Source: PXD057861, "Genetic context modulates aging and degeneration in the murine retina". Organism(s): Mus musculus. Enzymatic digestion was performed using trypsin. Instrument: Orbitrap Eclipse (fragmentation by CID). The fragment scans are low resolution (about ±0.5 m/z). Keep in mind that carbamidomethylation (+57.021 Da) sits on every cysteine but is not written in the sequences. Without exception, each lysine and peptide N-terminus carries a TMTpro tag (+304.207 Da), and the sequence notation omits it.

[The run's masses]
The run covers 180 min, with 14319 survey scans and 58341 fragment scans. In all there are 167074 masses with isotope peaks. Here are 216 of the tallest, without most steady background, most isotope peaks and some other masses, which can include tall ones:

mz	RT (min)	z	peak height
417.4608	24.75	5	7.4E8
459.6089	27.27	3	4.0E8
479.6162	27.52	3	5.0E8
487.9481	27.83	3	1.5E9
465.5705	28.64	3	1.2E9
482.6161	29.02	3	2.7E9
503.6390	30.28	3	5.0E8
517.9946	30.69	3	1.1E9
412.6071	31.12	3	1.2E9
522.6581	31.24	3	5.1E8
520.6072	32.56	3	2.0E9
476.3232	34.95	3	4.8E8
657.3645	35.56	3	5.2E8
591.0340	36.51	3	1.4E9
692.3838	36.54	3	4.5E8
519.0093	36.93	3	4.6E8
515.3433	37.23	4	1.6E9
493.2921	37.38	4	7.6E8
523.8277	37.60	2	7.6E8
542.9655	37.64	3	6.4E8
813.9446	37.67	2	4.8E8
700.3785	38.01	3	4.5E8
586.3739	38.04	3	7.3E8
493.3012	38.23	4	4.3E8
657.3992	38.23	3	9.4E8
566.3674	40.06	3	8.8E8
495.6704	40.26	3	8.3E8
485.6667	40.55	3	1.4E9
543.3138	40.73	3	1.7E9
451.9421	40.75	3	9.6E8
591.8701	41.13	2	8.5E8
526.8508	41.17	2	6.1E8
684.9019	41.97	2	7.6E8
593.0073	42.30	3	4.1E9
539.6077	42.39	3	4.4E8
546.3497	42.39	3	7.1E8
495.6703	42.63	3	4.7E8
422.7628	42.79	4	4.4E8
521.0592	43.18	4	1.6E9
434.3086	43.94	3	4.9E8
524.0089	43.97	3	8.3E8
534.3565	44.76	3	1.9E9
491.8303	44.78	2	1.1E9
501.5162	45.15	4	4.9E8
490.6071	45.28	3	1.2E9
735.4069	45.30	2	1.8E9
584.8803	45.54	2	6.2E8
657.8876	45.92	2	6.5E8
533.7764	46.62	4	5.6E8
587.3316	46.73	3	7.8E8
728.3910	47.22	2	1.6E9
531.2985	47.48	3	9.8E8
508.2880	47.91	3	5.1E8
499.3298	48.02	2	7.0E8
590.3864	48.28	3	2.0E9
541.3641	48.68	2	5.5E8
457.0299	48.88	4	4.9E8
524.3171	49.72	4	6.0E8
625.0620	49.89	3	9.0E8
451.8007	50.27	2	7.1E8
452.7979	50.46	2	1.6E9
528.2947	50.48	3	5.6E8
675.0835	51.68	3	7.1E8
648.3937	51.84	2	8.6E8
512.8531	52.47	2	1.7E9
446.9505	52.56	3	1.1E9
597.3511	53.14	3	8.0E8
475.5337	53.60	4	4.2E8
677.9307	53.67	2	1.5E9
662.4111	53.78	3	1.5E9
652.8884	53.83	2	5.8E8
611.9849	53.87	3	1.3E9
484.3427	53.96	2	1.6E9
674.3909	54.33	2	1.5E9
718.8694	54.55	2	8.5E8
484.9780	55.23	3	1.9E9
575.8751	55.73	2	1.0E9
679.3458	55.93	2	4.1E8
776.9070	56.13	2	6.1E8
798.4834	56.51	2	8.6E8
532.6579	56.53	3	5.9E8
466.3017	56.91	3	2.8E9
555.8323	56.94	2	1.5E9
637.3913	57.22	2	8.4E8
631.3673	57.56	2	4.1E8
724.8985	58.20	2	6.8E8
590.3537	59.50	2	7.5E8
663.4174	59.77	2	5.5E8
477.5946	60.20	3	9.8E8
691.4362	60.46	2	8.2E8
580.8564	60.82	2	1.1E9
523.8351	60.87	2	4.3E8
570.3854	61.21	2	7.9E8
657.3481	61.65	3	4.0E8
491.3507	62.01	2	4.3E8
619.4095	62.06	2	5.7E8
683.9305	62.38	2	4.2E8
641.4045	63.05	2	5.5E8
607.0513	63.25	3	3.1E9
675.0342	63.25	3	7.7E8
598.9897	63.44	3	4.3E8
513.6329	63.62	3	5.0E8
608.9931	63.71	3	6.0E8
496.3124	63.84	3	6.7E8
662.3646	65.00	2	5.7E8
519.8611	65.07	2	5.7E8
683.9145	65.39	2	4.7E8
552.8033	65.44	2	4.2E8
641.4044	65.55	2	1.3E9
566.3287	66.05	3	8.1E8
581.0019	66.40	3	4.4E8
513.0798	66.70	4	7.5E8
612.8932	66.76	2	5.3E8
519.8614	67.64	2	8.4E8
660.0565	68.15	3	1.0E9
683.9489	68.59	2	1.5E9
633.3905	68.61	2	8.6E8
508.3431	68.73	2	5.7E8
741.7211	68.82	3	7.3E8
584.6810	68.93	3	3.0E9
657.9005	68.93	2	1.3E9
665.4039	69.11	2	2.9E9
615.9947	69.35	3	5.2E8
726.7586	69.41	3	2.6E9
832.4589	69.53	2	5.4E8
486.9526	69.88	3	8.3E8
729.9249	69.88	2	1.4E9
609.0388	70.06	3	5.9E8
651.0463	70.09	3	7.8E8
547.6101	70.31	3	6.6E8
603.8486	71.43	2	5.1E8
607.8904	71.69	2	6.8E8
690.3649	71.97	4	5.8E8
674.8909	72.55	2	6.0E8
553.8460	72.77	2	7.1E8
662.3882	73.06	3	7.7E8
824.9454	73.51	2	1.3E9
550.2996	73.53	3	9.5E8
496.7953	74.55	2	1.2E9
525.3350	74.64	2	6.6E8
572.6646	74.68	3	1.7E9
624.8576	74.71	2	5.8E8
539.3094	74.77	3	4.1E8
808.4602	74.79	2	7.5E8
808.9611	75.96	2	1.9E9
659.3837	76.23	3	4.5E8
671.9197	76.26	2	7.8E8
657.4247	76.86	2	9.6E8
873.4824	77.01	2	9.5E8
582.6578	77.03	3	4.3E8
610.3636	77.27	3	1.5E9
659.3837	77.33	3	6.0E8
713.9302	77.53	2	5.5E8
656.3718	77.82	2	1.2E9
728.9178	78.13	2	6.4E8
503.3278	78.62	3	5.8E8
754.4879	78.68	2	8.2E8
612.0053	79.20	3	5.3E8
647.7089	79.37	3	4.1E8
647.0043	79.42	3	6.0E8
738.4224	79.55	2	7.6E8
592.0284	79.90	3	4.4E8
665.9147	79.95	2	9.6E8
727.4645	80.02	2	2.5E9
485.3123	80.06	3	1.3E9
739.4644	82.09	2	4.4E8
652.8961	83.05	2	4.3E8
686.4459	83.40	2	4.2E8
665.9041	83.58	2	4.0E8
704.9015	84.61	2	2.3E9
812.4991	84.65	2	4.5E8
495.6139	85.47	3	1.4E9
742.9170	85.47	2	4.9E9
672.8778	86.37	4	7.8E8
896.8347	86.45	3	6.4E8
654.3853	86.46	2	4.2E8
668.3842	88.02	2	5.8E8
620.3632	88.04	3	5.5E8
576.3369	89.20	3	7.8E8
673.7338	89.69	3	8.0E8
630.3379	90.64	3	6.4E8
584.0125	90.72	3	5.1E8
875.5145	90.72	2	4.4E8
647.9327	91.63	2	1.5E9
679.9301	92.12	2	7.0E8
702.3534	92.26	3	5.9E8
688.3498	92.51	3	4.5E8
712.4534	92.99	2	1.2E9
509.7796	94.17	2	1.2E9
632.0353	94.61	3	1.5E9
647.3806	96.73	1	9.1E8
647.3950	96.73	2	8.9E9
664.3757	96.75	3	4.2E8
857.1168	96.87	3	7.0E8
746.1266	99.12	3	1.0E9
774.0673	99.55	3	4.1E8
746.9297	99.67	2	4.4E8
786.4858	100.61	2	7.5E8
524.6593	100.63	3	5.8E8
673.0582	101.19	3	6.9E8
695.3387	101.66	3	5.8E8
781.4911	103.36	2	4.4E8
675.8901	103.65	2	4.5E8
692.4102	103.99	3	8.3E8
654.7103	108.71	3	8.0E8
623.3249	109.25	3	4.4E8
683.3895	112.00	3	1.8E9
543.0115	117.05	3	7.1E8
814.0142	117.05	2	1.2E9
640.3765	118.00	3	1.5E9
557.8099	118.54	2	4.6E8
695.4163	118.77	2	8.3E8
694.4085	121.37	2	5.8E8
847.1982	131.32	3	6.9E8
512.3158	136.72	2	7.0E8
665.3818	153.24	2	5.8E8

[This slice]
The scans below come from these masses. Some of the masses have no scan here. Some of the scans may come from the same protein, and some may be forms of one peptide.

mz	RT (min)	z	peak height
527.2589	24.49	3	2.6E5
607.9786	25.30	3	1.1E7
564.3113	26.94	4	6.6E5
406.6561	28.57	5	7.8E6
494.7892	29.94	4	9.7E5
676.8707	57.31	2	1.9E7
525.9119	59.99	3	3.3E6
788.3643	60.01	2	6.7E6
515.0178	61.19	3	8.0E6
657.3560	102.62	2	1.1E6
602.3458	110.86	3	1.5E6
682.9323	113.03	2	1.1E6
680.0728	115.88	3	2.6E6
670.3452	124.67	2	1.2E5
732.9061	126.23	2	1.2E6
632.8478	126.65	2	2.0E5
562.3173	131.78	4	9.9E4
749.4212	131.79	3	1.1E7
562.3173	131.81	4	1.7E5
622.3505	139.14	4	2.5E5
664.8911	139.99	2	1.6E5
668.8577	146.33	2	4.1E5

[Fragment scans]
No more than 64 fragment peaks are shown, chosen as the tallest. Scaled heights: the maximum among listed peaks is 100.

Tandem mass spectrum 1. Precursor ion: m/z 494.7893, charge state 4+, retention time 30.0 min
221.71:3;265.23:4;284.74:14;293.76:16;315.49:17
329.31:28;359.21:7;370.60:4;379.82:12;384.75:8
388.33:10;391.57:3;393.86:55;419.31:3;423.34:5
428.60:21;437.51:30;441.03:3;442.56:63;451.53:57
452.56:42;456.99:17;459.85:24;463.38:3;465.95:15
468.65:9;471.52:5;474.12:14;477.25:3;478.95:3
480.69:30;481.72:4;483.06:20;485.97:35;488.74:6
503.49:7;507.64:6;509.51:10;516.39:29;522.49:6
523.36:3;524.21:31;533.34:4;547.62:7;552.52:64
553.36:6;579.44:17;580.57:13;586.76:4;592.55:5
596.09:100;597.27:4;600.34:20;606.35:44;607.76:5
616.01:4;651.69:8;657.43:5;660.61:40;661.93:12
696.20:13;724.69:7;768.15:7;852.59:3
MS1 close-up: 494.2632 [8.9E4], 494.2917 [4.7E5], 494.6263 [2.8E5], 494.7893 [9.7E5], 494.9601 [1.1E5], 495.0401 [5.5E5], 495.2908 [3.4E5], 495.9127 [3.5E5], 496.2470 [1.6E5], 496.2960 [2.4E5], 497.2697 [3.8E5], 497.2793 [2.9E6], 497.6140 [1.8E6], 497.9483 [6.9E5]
Labelled peaks: [(451.53, "y1 +K"), (552.52, "y4^2 +GYK"), (596.09, "y5^2 +S"), (660.61, "y6^2 +E"), (696.20, "y7^2 +A"), (724.69, "y8^2 +G"), (293.76, "b3^2 +HSG"), (657.43, "b4 +A"), (329.31, "b4^2"), (393.86, "b5^2 +E"), (437.51, "b6^2 +S"), (465.95, "b7^2 +G"), (509.51, "b9^3 +YK"), (384.75, "b5-H2O^2"), (456.99, "b7-H2O^2"), (442.56, "y2^2 or b1")]
Putative peptide: HSGAESGYKK [very high]
Source protein: Cell growth-regulating nucleolar protein (Lyar, Q08288)

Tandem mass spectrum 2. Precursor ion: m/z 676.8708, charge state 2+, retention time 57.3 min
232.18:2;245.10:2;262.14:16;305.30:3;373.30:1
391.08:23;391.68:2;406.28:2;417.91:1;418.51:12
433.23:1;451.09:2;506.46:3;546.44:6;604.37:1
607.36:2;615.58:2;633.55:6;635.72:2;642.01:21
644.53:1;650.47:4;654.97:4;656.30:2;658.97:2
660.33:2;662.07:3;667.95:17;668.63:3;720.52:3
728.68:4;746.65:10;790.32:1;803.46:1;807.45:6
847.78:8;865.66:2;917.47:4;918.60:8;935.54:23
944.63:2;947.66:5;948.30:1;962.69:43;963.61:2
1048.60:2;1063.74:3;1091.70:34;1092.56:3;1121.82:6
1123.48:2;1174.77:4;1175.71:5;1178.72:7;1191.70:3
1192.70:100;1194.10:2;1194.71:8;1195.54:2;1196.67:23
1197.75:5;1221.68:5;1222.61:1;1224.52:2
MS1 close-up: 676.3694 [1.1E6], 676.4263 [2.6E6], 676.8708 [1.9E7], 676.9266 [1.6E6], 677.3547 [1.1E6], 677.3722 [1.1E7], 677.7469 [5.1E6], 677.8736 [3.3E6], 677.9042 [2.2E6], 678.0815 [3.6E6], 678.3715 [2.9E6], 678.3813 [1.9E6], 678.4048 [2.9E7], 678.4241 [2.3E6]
Labelled peaks: [(262.14, "y2 +SR"), (391.08, "y3 +E"), (506.46, "y4 +D"), (720.52, "y6 +IT"), (807.45, "y7 +S"), (935.54, "y8 +Q"), (418.51, "b1 +I"), (546.44, "b2 +Q"), (633.55, "b3 +S"), (746.65, "b4 +I"), (847.78, "b5 +T"), (962.69, "b6 +D"), (1091.70, "b7 +E"), (1178.72, "b8 +S"), (917.47, "y8-H2O"), (918.60, "y8-NH3"), (615.58, "b3-H2O"), (728.68, "b4-H2O"), (1063.74, "a7"), (667.95, "p-H2O^2"), (963.61, "b6 13C"), (1092.56, "b7 13C")]
Putative peptide: IQSITDESR [very high]
Source protein: Solute carrier family 12 member 5 (Slc12a5, Q91V14)

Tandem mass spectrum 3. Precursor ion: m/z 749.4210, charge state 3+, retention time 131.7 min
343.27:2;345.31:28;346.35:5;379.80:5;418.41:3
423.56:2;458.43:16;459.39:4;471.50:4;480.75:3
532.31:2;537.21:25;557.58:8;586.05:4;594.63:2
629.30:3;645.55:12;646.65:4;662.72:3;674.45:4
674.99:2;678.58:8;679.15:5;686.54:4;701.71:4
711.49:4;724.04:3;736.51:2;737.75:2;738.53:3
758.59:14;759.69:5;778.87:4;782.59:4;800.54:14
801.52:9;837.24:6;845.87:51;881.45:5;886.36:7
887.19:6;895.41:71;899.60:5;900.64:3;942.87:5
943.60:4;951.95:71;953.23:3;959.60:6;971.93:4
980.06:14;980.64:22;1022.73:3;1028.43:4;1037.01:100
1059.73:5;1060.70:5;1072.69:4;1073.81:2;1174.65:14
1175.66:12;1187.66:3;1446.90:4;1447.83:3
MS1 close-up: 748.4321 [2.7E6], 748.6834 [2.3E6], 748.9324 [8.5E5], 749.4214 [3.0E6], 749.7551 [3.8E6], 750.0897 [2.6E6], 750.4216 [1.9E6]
Labelled peaks: [(345.31, "y3 +GIR"), (458.43, "y4 +I"), (557.58, "y5 +V"), (686.54, "y6 +E"), (800.54, "y7 +N"), (899.60, "y8 +V"), (1059.73, "y9 +C"), (1174.65, "y10 +D"), (418.41, "b1 +L"), (645.55, "b3 +NI"), (758.59, "b4 +I"), (959.60, "b6 +SN"), (1072.69, "b7 +L"), (537.21, "b7^2"), (594.63, "b8^2 +D"), (674.45, "b9^2 +C"), (1446.90, "b10 +V"), (724.04, "b10^2"), (845.87, "b12^2 +NE"), (895.41, "b13^2 +V"), (951.95, "b14^2 +I"), (980.06, "b15^2 +G"), (1037.01, "b16^2 +I"), (782.59, "y7-H2O"), (459.39, "y4 13C"), (646.65, "b3 13C"), (759.69, "b4 13C"), (900.64, "y8 13C"), (1073.81, "b7 13C"), (1175.66, "y10 13C"), (1447.83, "b10 13C")]
Putative peptide: LNIISNLDCVNEVIGIR [very high]
Source protein: Serine/threonine-protein phosphatase 2A 65 kDa regulatory subunit A alpha isoform (Ppp2r1a, Q76MZ3) (or a close relative)

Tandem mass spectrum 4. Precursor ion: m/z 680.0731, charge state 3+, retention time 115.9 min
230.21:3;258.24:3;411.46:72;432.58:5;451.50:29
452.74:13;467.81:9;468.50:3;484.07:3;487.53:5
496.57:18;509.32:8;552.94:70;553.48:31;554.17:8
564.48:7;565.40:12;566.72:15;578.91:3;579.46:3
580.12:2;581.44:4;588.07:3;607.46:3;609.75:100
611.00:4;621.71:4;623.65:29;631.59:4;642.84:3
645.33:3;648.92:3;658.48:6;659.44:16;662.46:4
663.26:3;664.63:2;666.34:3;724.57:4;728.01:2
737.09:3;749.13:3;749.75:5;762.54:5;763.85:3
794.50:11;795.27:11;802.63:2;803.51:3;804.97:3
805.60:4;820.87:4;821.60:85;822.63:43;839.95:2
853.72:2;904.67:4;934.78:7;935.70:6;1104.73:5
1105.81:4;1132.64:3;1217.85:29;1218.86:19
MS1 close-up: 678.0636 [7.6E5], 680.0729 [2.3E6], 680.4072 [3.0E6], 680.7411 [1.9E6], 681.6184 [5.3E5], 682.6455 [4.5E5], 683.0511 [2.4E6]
Labelled peaks: [(451.50, "y1 +K"), (564.48, "y2 +I"), (724.57, "y3 +C"), (821.60, "y4 +P"), (411.46, "y4^2"), (934.78, "y5 +L"), (467.81, "y5^2"), (631.59, "b3 +NVI"), (762.54, "b4 +M"), (496.57, "b6^2 +TQ"), (1104.73, "b7 +I"), (552.94, "b7^2"), (1217.85, "b8 +L"), (609.75, "b8^2"), (794.50, "b11^2 +PCI"), (822.63, "y4 13C"), (1105.81, "b7 13C"), (1218.86, "b8 13C")]
Putative peptide: NVIMTQILPCIK [very high]
Source protein: Serine/threonine-protein phosphatase 2A 65 kDa regulatory subunit A alpha isoform (Ppp2r1a, Q76MZ3)

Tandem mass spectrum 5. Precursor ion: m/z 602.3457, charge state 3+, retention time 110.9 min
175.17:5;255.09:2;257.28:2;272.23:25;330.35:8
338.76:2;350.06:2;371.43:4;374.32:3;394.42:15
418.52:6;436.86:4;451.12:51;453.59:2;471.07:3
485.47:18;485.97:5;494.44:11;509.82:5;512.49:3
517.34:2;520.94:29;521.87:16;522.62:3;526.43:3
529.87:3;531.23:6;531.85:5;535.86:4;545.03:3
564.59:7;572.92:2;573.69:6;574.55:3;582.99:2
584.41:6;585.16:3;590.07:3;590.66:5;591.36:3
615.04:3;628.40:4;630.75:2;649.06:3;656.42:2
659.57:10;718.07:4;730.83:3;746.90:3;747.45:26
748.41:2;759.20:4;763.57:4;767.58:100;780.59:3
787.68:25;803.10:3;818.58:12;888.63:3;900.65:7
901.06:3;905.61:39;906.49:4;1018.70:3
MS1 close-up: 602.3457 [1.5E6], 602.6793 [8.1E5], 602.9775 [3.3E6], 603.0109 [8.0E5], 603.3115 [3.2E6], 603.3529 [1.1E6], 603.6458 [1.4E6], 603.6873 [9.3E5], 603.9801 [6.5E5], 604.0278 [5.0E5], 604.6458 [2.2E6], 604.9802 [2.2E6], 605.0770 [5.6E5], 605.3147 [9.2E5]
Labelled peaks: [(175.17, "y1 +R"), (272.23, "y2 +P"), (371.43, "y3 +V"), (485.47, "y4 +N"), (747.45, "y6 +FD"), (374.32, "y6^2"), (818.58, "y7 +A"), (905.61, "y8 +S"), (453.59, "y8^2"), (1018.70, "y9 +I"), (418.52, "b1 +L"), (659.57, "b3 +LQ"), (787.68, "b4 +Q"), (394.42, "b4^2"), (900.65, "b5 +I"), (451.12, "b5^2"), (494.44, "b6^2 +S"), (767.58, "b11^2"), (520.94, "b7-H2O^2"), (748.41, "y6 13C"), (906.49, "y8 13C")]
Putative peptide: LLQQISAFDNVPR [very high]
Source protein: Cell growth-regulating nucleolar protein (Lyar, Q08288)

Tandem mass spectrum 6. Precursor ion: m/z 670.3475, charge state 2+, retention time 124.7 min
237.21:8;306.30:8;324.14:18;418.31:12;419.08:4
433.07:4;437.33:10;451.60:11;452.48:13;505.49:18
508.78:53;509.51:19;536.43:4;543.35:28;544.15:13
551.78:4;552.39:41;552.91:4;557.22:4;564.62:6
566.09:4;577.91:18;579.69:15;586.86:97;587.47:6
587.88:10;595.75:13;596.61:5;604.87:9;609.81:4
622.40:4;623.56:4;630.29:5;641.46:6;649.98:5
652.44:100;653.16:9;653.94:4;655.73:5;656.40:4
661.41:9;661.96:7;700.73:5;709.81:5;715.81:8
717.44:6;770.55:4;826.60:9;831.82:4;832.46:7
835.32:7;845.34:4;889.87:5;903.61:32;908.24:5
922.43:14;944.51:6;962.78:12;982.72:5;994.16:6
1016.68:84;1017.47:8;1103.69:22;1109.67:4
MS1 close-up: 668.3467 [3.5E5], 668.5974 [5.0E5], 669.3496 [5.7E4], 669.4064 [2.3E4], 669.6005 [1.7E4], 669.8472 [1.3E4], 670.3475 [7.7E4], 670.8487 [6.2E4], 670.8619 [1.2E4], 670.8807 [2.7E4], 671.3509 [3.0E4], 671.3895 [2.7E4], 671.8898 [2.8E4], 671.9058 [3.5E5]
Labelled peaks: [(237.21, "y2 +SM"), (324.14, "y3 +S"), (437.33, "y4 +I"), (922.43, "y8"), (418.31, "b1 +I"), (505.49, "b2 +S"), (717.44, "b4 +PD"), (903.61, "b5 +W"), (1016.68, "b6 +I"), (1103.69, "b7 +S"), (661.41, "p-H2O^2")]
Putative peptide: ISPDWISSM [very high]
Source protein: WD repeat-containing protein 7 (Wdr7, Q920I9)

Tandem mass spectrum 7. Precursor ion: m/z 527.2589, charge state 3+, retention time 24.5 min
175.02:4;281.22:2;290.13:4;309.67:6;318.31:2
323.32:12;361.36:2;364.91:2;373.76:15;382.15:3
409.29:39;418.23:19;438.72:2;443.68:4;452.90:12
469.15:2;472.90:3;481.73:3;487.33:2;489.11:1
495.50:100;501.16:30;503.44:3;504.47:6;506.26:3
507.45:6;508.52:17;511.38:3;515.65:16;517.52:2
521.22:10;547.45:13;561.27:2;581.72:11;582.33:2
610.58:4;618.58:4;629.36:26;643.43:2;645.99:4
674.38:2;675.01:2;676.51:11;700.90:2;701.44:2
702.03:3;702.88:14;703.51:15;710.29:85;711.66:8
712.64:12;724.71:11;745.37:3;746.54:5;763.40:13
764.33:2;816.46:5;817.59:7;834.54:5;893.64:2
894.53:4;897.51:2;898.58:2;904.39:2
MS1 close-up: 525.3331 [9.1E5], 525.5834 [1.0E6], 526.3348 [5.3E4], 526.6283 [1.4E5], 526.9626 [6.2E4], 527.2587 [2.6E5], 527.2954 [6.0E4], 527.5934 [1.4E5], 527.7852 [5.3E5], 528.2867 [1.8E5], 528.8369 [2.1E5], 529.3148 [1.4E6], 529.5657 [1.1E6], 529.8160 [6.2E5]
Labelled peaks: [(290.13, "y2 +DR"), (547.45, "y5 +EGA"), (676.51, "y6 +E"), (763.40, "y7 +S"), (834.54, "y8 +A"), (504.47, "b2 +AQ"), (618.58, "b4 +GG"), (746.54, "b5 +Q"), (817.59, "b6 +A"), (409.29, "b6^2"), (452.90, "b7^2 +S"), (517.52, "b8^2 +E"), (581.72, "b9^2 +E"), (610.58, "b10^2 +G"), (645.99, "b11^2 +A"), (703.51, "b12^2 +D"), (508.52, "b8-H2O^2"), (764.33, "y7 13C")]
Putative peptide: AQGGQASEEGADR [very high]
Source protein: Cell growth-regulating nucleolar protein (Lyar, Q08288)

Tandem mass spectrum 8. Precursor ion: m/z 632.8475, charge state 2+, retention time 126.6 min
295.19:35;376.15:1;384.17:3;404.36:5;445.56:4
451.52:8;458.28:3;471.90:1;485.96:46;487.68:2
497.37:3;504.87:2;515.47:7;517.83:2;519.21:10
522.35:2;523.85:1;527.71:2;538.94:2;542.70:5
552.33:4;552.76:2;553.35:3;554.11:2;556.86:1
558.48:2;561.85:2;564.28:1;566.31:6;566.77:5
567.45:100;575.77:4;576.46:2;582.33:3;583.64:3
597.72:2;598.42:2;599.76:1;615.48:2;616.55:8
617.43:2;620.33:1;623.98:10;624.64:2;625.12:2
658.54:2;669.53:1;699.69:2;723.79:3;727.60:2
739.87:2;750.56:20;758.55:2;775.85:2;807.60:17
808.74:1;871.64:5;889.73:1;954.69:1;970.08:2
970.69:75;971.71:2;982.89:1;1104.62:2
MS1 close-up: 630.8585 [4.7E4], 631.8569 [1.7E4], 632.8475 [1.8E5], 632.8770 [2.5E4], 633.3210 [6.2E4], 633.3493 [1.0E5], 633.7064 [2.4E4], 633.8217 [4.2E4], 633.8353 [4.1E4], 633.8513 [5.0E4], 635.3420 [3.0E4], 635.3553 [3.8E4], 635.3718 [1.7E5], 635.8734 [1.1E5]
Labelled peaks: [(295.19, "y2 +YL"), (458.28, "y3 +Y"), (515.47, "y4 +G"), (566.31, "b2 +NF"), (750.56, "b4 +AI"), (807.60, "b5 +G"), (970.69, "b6 +Y"), (497.37, "y4-H2O"), (623.98, "p-H2O^2"), (808.74, "b5 13C"), (971.71, "b6 13C")]
Putative peptide: NFAIGYYL [high]
Source protein: Glutaminase kidney isoform, mitochondrial (Gls, D3Z7P3)

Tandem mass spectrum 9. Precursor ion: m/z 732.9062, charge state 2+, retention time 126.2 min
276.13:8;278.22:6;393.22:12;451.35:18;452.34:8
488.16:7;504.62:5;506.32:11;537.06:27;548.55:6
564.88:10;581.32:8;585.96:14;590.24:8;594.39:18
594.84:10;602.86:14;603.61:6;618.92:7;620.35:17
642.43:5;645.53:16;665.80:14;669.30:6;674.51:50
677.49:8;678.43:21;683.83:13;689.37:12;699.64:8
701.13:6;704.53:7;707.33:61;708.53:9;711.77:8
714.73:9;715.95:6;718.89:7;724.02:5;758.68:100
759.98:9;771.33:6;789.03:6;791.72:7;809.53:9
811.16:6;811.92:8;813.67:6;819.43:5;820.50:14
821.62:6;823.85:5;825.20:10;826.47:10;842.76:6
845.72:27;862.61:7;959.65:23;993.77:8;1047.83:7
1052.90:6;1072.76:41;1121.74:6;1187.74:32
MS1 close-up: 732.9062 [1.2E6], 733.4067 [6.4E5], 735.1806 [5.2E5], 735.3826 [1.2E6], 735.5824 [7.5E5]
Compared with scan 3, the neutral mass is about 781.44 Da lighter. Recurring here: that scan's b3, b4, b6 and b7. Moved by the same mass: scan 3's y9 to 278.22 (y2 here), y10 to 393.22 (y3 here).
Labelled peaks: [(278.22, "y2 +CV"), (393.22, "y3 +D"), (506.32, "y4 +L"), (620.35, "y5 +N"), (707.33, "y6 +S"), (820.50, "y7 +I"), (645.53, "b3 +LNI"), (758.68, "b4 +I"), (845.72, "b5 +S"), (959.65, "b6 +N"), (1072.76, "b7 +L"), (1187.74, "b8 +D"), (689.37, "y6-H2O"), (724.02, "p-H2O^2"), (821.62, "y7 13C")]
Putative peptide: LNIISNLDCV [very high]
Source protein: Serine/threonine-protein phosphatase 2A 65 kDa regulatory subunit A alpha isoform (Ppp2r1a, Q76MZ3) (or a close relative)

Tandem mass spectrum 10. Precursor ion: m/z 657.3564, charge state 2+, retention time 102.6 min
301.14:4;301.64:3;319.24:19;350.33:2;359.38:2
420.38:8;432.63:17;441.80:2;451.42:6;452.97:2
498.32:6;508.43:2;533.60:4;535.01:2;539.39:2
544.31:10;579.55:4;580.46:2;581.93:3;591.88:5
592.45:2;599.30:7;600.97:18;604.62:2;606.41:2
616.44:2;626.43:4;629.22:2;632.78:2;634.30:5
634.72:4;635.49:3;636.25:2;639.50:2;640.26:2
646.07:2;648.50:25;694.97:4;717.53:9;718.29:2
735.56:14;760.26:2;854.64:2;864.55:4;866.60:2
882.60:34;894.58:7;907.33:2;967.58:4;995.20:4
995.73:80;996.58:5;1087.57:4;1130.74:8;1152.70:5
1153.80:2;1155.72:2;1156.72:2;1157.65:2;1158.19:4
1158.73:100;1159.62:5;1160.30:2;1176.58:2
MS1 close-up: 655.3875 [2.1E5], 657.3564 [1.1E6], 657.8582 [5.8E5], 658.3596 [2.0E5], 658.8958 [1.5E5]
Labelled peaks: [(319.24, "y2 +YH"), (579.55, "y4 +FL"), (894.58, "y7 +LTT"), (420.38, "b1 +D"), (735.56, "b4 +LTT"), (882.60, "b5 +F"), (995.73, "b6 +L"), (1158.73, "b7 +Y"), (301.14, "y2-H2O"), (616.44, "b3-H2O"), (717.53, "b4-H2O"), (864.55, "b5-H2O"), (854.64, "a5"), (1130.74, "a7"), (648.50, "p-H2O^2"), (580.46, "y4 13C"), (996.58, "b6 13C"), (1159.62, "b7 13C")]
Putative peptide: DLTTFLYH [very high]
Source protein: Solute carrier family 12 member 5 (Slc12a5, Q91V14)

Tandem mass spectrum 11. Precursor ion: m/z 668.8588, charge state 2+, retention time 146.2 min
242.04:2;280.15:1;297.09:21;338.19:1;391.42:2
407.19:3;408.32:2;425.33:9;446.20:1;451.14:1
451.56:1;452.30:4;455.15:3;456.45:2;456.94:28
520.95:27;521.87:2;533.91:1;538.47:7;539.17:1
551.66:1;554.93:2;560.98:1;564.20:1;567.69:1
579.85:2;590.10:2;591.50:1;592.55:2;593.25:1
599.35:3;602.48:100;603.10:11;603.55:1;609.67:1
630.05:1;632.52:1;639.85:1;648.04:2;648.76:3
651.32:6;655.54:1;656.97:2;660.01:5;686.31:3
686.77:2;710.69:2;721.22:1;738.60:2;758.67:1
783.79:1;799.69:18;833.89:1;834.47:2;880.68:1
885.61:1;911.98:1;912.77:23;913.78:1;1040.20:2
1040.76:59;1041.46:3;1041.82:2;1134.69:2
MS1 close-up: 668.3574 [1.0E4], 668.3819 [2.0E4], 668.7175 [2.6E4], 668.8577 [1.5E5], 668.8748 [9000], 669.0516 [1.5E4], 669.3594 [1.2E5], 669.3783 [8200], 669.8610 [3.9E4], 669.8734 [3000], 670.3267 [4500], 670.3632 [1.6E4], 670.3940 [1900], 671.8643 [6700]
Labelled peaks: [(297.09, "y2 +YD"), (425.33, "y3 +Q"), (538.47, "y4 +L"), (651.32, "y5 +L"), (452.30, "b1 +F"), (599.35, "b2 +F"), (686.31, "b3 +S"), (799.69, "b4 +L"), (912.77, "b5 +L"), (1040.76, "b6 +Q"), (407.19, "y3-H2O"), (660.01, "p-H2O^2"), (913.78, "b5 13C")]
Putative peptide: FFSLLQYD [very high]
Source protein: Adenine phosphoribosyltransferase (Aprt, P08030)

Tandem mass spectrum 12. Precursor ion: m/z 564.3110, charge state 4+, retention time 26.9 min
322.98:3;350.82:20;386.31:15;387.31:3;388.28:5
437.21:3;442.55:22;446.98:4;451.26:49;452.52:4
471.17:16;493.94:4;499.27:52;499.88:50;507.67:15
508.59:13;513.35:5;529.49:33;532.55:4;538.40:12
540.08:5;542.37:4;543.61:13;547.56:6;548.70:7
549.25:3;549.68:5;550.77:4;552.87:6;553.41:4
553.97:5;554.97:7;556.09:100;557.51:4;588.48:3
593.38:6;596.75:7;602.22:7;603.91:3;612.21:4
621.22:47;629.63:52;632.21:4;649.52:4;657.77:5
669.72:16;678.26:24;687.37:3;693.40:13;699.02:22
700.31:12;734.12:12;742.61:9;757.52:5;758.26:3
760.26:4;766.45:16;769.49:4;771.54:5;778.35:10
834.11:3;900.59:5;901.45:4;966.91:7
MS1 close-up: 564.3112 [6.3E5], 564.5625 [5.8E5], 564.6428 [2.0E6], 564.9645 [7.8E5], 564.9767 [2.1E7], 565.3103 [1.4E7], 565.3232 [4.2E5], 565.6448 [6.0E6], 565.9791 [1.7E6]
Labelled peaks: [(451.26, "y1 +K"), (442.55, "y2^2 +K"), (471.17, "y3^2 +G"), (621.22, "y6^2 +NEG"), (678.26, "y7^2 +N"), (742.61, "y8^2 +E"), (778.35, "y9^2 +A"), (700.31, "b3 +HEE"), (350.82, "b3^2"), (386.31, "b4^2 +A"), (507.67, "b6^2 +EN"), (629.63, "b8^2 +NE"), (657.77, "b9^2 +G")]
Putative peptide: HEEAENNEGGKK [very high]
Source protein: Solute carrier family 12 member 5 (Slc12a5, Q91V14)

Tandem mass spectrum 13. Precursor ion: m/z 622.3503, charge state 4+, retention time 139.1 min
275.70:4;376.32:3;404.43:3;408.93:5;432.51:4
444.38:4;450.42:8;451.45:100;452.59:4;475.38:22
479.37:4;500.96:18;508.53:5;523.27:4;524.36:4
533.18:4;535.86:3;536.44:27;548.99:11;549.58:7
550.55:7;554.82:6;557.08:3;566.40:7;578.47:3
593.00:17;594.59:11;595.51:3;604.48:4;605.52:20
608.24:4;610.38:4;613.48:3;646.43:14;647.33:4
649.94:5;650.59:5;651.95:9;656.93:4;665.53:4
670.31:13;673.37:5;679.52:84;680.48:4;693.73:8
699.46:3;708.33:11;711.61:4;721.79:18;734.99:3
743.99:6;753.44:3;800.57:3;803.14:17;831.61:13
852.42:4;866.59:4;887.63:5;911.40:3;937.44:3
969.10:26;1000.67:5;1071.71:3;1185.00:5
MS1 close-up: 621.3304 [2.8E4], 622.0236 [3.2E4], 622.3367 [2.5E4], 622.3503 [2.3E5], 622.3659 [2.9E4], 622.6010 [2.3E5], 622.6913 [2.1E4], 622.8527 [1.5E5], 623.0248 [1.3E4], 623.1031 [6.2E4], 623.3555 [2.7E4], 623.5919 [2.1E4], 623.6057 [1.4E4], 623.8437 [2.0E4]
Labelled peaks: [(451.45, "y1 +K"), (550.55, "y2 +V"), (665.53, "y3 +D"), (651.95, "y8^2"), (708.33, "y9^2 +L"), (743.99, "y10^2 +A"), (800.57, "y11^2 +L"), (887.63, "b6"), (1000.67, "b7 +L"), (500.96, "b7^2"), (1071.71, "b8 +A"), (536.44, "b8^2"), (1185.00, "b9 +L"), (593.00, "b9^2"), (721.79, "b11^2 +QE"), (803.14, "b12^2 +Y"), (831.61, "b13^2 +G"), (969.10, "b15^2 +CD"), (452.59, "y1 13C")]
Putative peptide: LVLDAALALQEYGCDVK [very high]
Source protein: Alpha-1,3/1,6-mannosyltransferase ALG2 (Alg2, Q9DBE8)

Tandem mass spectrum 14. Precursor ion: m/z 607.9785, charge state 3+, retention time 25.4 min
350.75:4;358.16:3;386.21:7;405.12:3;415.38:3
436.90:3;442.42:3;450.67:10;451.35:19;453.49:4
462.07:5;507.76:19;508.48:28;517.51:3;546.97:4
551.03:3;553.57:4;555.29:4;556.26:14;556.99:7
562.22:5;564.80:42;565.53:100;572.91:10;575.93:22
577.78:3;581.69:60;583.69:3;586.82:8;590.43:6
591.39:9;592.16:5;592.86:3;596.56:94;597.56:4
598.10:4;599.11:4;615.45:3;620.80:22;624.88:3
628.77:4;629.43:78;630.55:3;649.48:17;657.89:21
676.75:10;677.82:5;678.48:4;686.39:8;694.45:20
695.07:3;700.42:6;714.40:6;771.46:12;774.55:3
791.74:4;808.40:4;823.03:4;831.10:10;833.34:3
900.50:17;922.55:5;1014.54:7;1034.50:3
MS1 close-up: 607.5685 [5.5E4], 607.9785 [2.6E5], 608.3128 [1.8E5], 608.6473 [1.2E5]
Compared with scan 12, the neutral mass is about 432.30 Da lighter. Recurring here: scan 12's b3, b6^2, b8^2, b9^2 and y1.
Labelled peaks: [(451.35, "y1 +K"), (508.48, "y2 +G"), (565.53, "y3 +G"), (694.45, "y4 +E"), (922.55, "y6 +NN"), (442.42, "b1 +H"), (700.42, "b3 +EE"), (771.46, "b4 +A"), (900.50, "b5 +E"), (450.67, "b5^2"), (1014.54, "b6 +N"), (507.76, "b6^2"), (564.80, "b7^2 +N"), (629.43, "b8^2 +E"), (657.89, "b9^2 +G"), (686.39, "b10^2 +G")]
Putative peptide: HEEAENNEGGK [very high]
Source protein: Solute carrier family 12 member 5 (Slc12a5, Q91V14)

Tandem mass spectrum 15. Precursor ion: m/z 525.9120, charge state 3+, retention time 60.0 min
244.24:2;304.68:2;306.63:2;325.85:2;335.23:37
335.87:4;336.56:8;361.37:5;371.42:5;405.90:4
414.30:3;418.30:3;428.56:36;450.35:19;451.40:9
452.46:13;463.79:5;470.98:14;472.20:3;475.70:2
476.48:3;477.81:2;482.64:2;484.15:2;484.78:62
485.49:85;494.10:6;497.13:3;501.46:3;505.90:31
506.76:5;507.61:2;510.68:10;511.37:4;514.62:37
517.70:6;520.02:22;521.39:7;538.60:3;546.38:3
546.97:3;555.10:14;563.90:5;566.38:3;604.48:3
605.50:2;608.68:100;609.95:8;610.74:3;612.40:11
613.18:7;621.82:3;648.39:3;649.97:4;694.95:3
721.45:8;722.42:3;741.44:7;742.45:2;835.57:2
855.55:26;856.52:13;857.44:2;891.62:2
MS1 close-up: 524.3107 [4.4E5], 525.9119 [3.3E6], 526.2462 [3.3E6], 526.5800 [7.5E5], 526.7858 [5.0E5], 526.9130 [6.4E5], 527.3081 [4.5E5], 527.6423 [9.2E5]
Labelled peaks: [(335.23, "y2 +CR"), (450.35, "y3 +D"), (521.39, "y4 +A"), (721.45, "y6 +LS"), (361.37, "y6^2"), (835.57, "y7 +N"), (418.30, "y7^2"), (452.46, "b1 +F"), (741.44, "b3 +CE"), (855.55, "b4 +N"), (428.56, "b4^2"), (484.78, "b5^2 +L"), (563.90, "b7^2 +SA"), (555.10, "b7-H2O^2"), (612.40, "b2 or b8-H2O^2"), (722.42, "y6 13C"), (742.45, "b3 13C"), (856.52, "b4 13C")]
Putative peptide: FCENLSADCR [very high]
Source protein: Serine/threonine-protein phosphatase 2A 65 kDa regulatory subunit A alpha isoform (Ppp2r1a, Q76MZ3)

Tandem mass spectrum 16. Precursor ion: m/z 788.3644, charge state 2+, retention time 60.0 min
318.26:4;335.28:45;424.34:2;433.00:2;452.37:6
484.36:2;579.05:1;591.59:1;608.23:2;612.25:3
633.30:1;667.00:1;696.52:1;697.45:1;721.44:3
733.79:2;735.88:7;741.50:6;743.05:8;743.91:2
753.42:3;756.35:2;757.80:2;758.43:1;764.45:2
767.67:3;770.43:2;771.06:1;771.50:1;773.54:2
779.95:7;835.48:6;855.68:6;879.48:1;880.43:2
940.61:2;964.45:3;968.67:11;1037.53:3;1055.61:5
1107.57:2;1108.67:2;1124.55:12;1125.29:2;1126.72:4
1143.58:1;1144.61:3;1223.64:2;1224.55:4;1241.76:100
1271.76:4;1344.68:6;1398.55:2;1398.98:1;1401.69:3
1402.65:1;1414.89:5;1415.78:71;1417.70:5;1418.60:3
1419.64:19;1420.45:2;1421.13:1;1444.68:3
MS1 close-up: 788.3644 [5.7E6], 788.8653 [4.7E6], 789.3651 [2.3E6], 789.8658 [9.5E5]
Same neutral mass as scan 15, at another charge and at about the same time. Recurring here: scan 15's b1, b3, y2, y6 and y7.
Labelled peaks: [(335.28, "y2 +CR"), (721.44, "y6"), (835.48, "y7 +N"), (964.45, "y8 +E"), (1124.55, "y9 +C"), (452.37, "b1 +F"), (741.50, "b3 +CE"), (968.67, "b5 +NL"), (1055.61, "b6 +S"), (1126.72, "b7 +A"), (1241.76, "b8 +D"), (1401.69, "b9 +C"), (318.26, "y2-NH3"), (1037.53, "b6-H2O"), (1108.67, "b7-H2O"), (1223.64, "b8-H2O"), (940.61, "a5"), (1402.65, "b9 13C")]
Putative peptide: FCENLSADCR [very high]
Source protein: Serine/threonine-protein phosphatase 2A 65 kDa regulatory subunit A alpha isoform (Ppp2r1a, Q76MZ3)

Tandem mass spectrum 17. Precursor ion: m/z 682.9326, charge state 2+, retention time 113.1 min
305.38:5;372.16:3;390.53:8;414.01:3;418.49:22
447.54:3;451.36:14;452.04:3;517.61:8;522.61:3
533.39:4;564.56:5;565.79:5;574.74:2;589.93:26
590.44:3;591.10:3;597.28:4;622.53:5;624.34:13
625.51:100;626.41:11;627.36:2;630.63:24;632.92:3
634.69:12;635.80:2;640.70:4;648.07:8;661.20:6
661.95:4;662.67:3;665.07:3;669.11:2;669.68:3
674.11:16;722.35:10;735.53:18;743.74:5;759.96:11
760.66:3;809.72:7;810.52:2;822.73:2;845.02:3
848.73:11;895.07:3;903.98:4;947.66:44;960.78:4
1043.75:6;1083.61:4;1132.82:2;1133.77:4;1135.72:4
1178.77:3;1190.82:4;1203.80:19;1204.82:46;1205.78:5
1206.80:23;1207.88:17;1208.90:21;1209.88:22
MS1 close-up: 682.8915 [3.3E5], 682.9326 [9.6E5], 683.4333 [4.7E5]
Labelled peaks: [(622.53, "y5"), (735.53, "y6 +L"), (848.73, "y7 +L"), (947.66, "y8 +V"), (418.49, "b1 +I"), (517.61, "b2 +V"), (630.63, "b3 +L"), (743.74, "b4 +L"), (1043.75, "b7 +TQA"), (1190.82, "b8 +F"), (305.38, "y2-NH3"), (390.53, "a1"), (674.11, "p-H2O^2")]
Putative peptide: IVLLTQAFR [very high]
Source protein: Glutaminase kidney isoform, mitochondrial (Gls, D3Z7P3) (or a close relative)

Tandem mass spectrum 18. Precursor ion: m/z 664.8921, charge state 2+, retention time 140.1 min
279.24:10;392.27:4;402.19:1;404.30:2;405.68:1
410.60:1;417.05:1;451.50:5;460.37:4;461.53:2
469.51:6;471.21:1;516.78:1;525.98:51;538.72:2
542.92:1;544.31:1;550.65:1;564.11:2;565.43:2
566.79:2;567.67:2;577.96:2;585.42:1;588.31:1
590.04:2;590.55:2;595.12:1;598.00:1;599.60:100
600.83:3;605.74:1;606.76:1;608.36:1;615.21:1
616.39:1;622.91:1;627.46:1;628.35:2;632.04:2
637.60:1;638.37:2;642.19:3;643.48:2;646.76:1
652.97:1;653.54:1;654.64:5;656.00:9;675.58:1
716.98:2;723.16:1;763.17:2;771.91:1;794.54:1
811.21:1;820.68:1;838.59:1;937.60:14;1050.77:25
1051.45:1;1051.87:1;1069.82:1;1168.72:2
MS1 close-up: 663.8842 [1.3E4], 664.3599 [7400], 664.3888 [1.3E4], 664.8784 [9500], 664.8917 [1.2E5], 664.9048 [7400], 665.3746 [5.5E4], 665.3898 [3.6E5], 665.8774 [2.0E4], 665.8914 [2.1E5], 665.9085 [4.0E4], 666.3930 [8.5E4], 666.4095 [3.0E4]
Labelled peaks: [(279.24, "y2 +FL"), (392.27, "y3 +L"), (404.30, "b1 +V"), (937.60, "b6"), (1050.77, "b7 +L"), (656.00, "p-H2O^2")]
Putative peptide: VYSPSVLFL [very high]
Source protein: Alpha-1,3/1,6-mannosyltransferase ALG2 (Alg2, Q9DBE8)

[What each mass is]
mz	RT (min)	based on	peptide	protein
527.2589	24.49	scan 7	AQGGQASEEGADR	Lyar
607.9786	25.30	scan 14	HEEAENNEGGK	Slc12a5
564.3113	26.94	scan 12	HEEAENNEGGKK	Slc12a5
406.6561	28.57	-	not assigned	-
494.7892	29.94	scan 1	HSGAESGYKK	Lyar
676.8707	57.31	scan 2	IQSITDESR	Slc12a5
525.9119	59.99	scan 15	FCENLSADCR	Ppp2r1a
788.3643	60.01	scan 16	FCENLSADCR	Ppp2r1a
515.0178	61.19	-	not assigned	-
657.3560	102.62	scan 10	DLTTFLYH	Slc12a5
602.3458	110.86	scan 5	LLQQISAFDNVPR	Lyar
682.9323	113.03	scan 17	IVLLTQAFR	Gls (or a close relative)
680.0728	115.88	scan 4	NVIMTQILPCIK	Ppp2r1a
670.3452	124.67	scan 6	ISPDWISSM	Wdr7
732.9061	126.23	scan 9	LNIISNLDCV	Ppp2r1a (or a close relative)
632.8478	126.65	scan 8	NFAIGYYL	Gls
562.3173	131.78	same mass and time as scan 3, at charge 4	LNIISNLDCVNEVIGIR	Ppp2r1a (or a close relative)
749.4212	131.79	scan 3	LNIISNLDCVNEVIGIR	Ppp2r1a (or a close relative)
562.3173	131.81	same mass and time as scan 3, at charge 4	LNIISNLDCVNEVIGIR	Ppp2r1a (or a close relative)
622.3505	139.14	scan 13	LVLDAALALQEYGCDVK	Alg2
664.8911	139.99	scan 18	VYSPSVLFL	Alg2
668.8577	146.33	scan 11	FFSLLQYD	Aprt

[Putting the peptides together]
- Scans 1, 5 and 7: 3 peptides of Cell growth-regulating nucleolar protein (Lyar, Q08288). These scans cover residues 97-109, 247-259 and 284-293 of its 388 residues.
- Scans 2, 10, 12 and 14: 4 peptides of Solute carrier family 12 member 5 (Slc12a5, Q91V14). These scans cover residues 101-112, 897-904 and 953-961 of its 1138 residues.
- Scans 3, 4, 9, 15 and 16: 4 peptides of Serine/threonine-protein phosphatase 2A 65 kDa regulatory subunit A alpha isoform (Ppp2r1a, Q76MZ3). These scans cover residues 309-318, 320-331 and 382-398 of its 589 residues. 2 of the peptides could also come from a close relative.
- Scans 8 and 17: 2 peptides of Glutaminase kidney isoform, mitochondrial (Gls, D3Z7P3). These scans cover residues 213-221 and 393-400 of its 674 residues. 1 of the peptides could also come from a close relative.
- Scans 13 and 18: 2 peptides of Alpha-1,3/1,6-mannosyltransferase ALG2 (Alg2, Q9DBE8). These scans cover residues 12-20 and 32-48 of its 415 residues.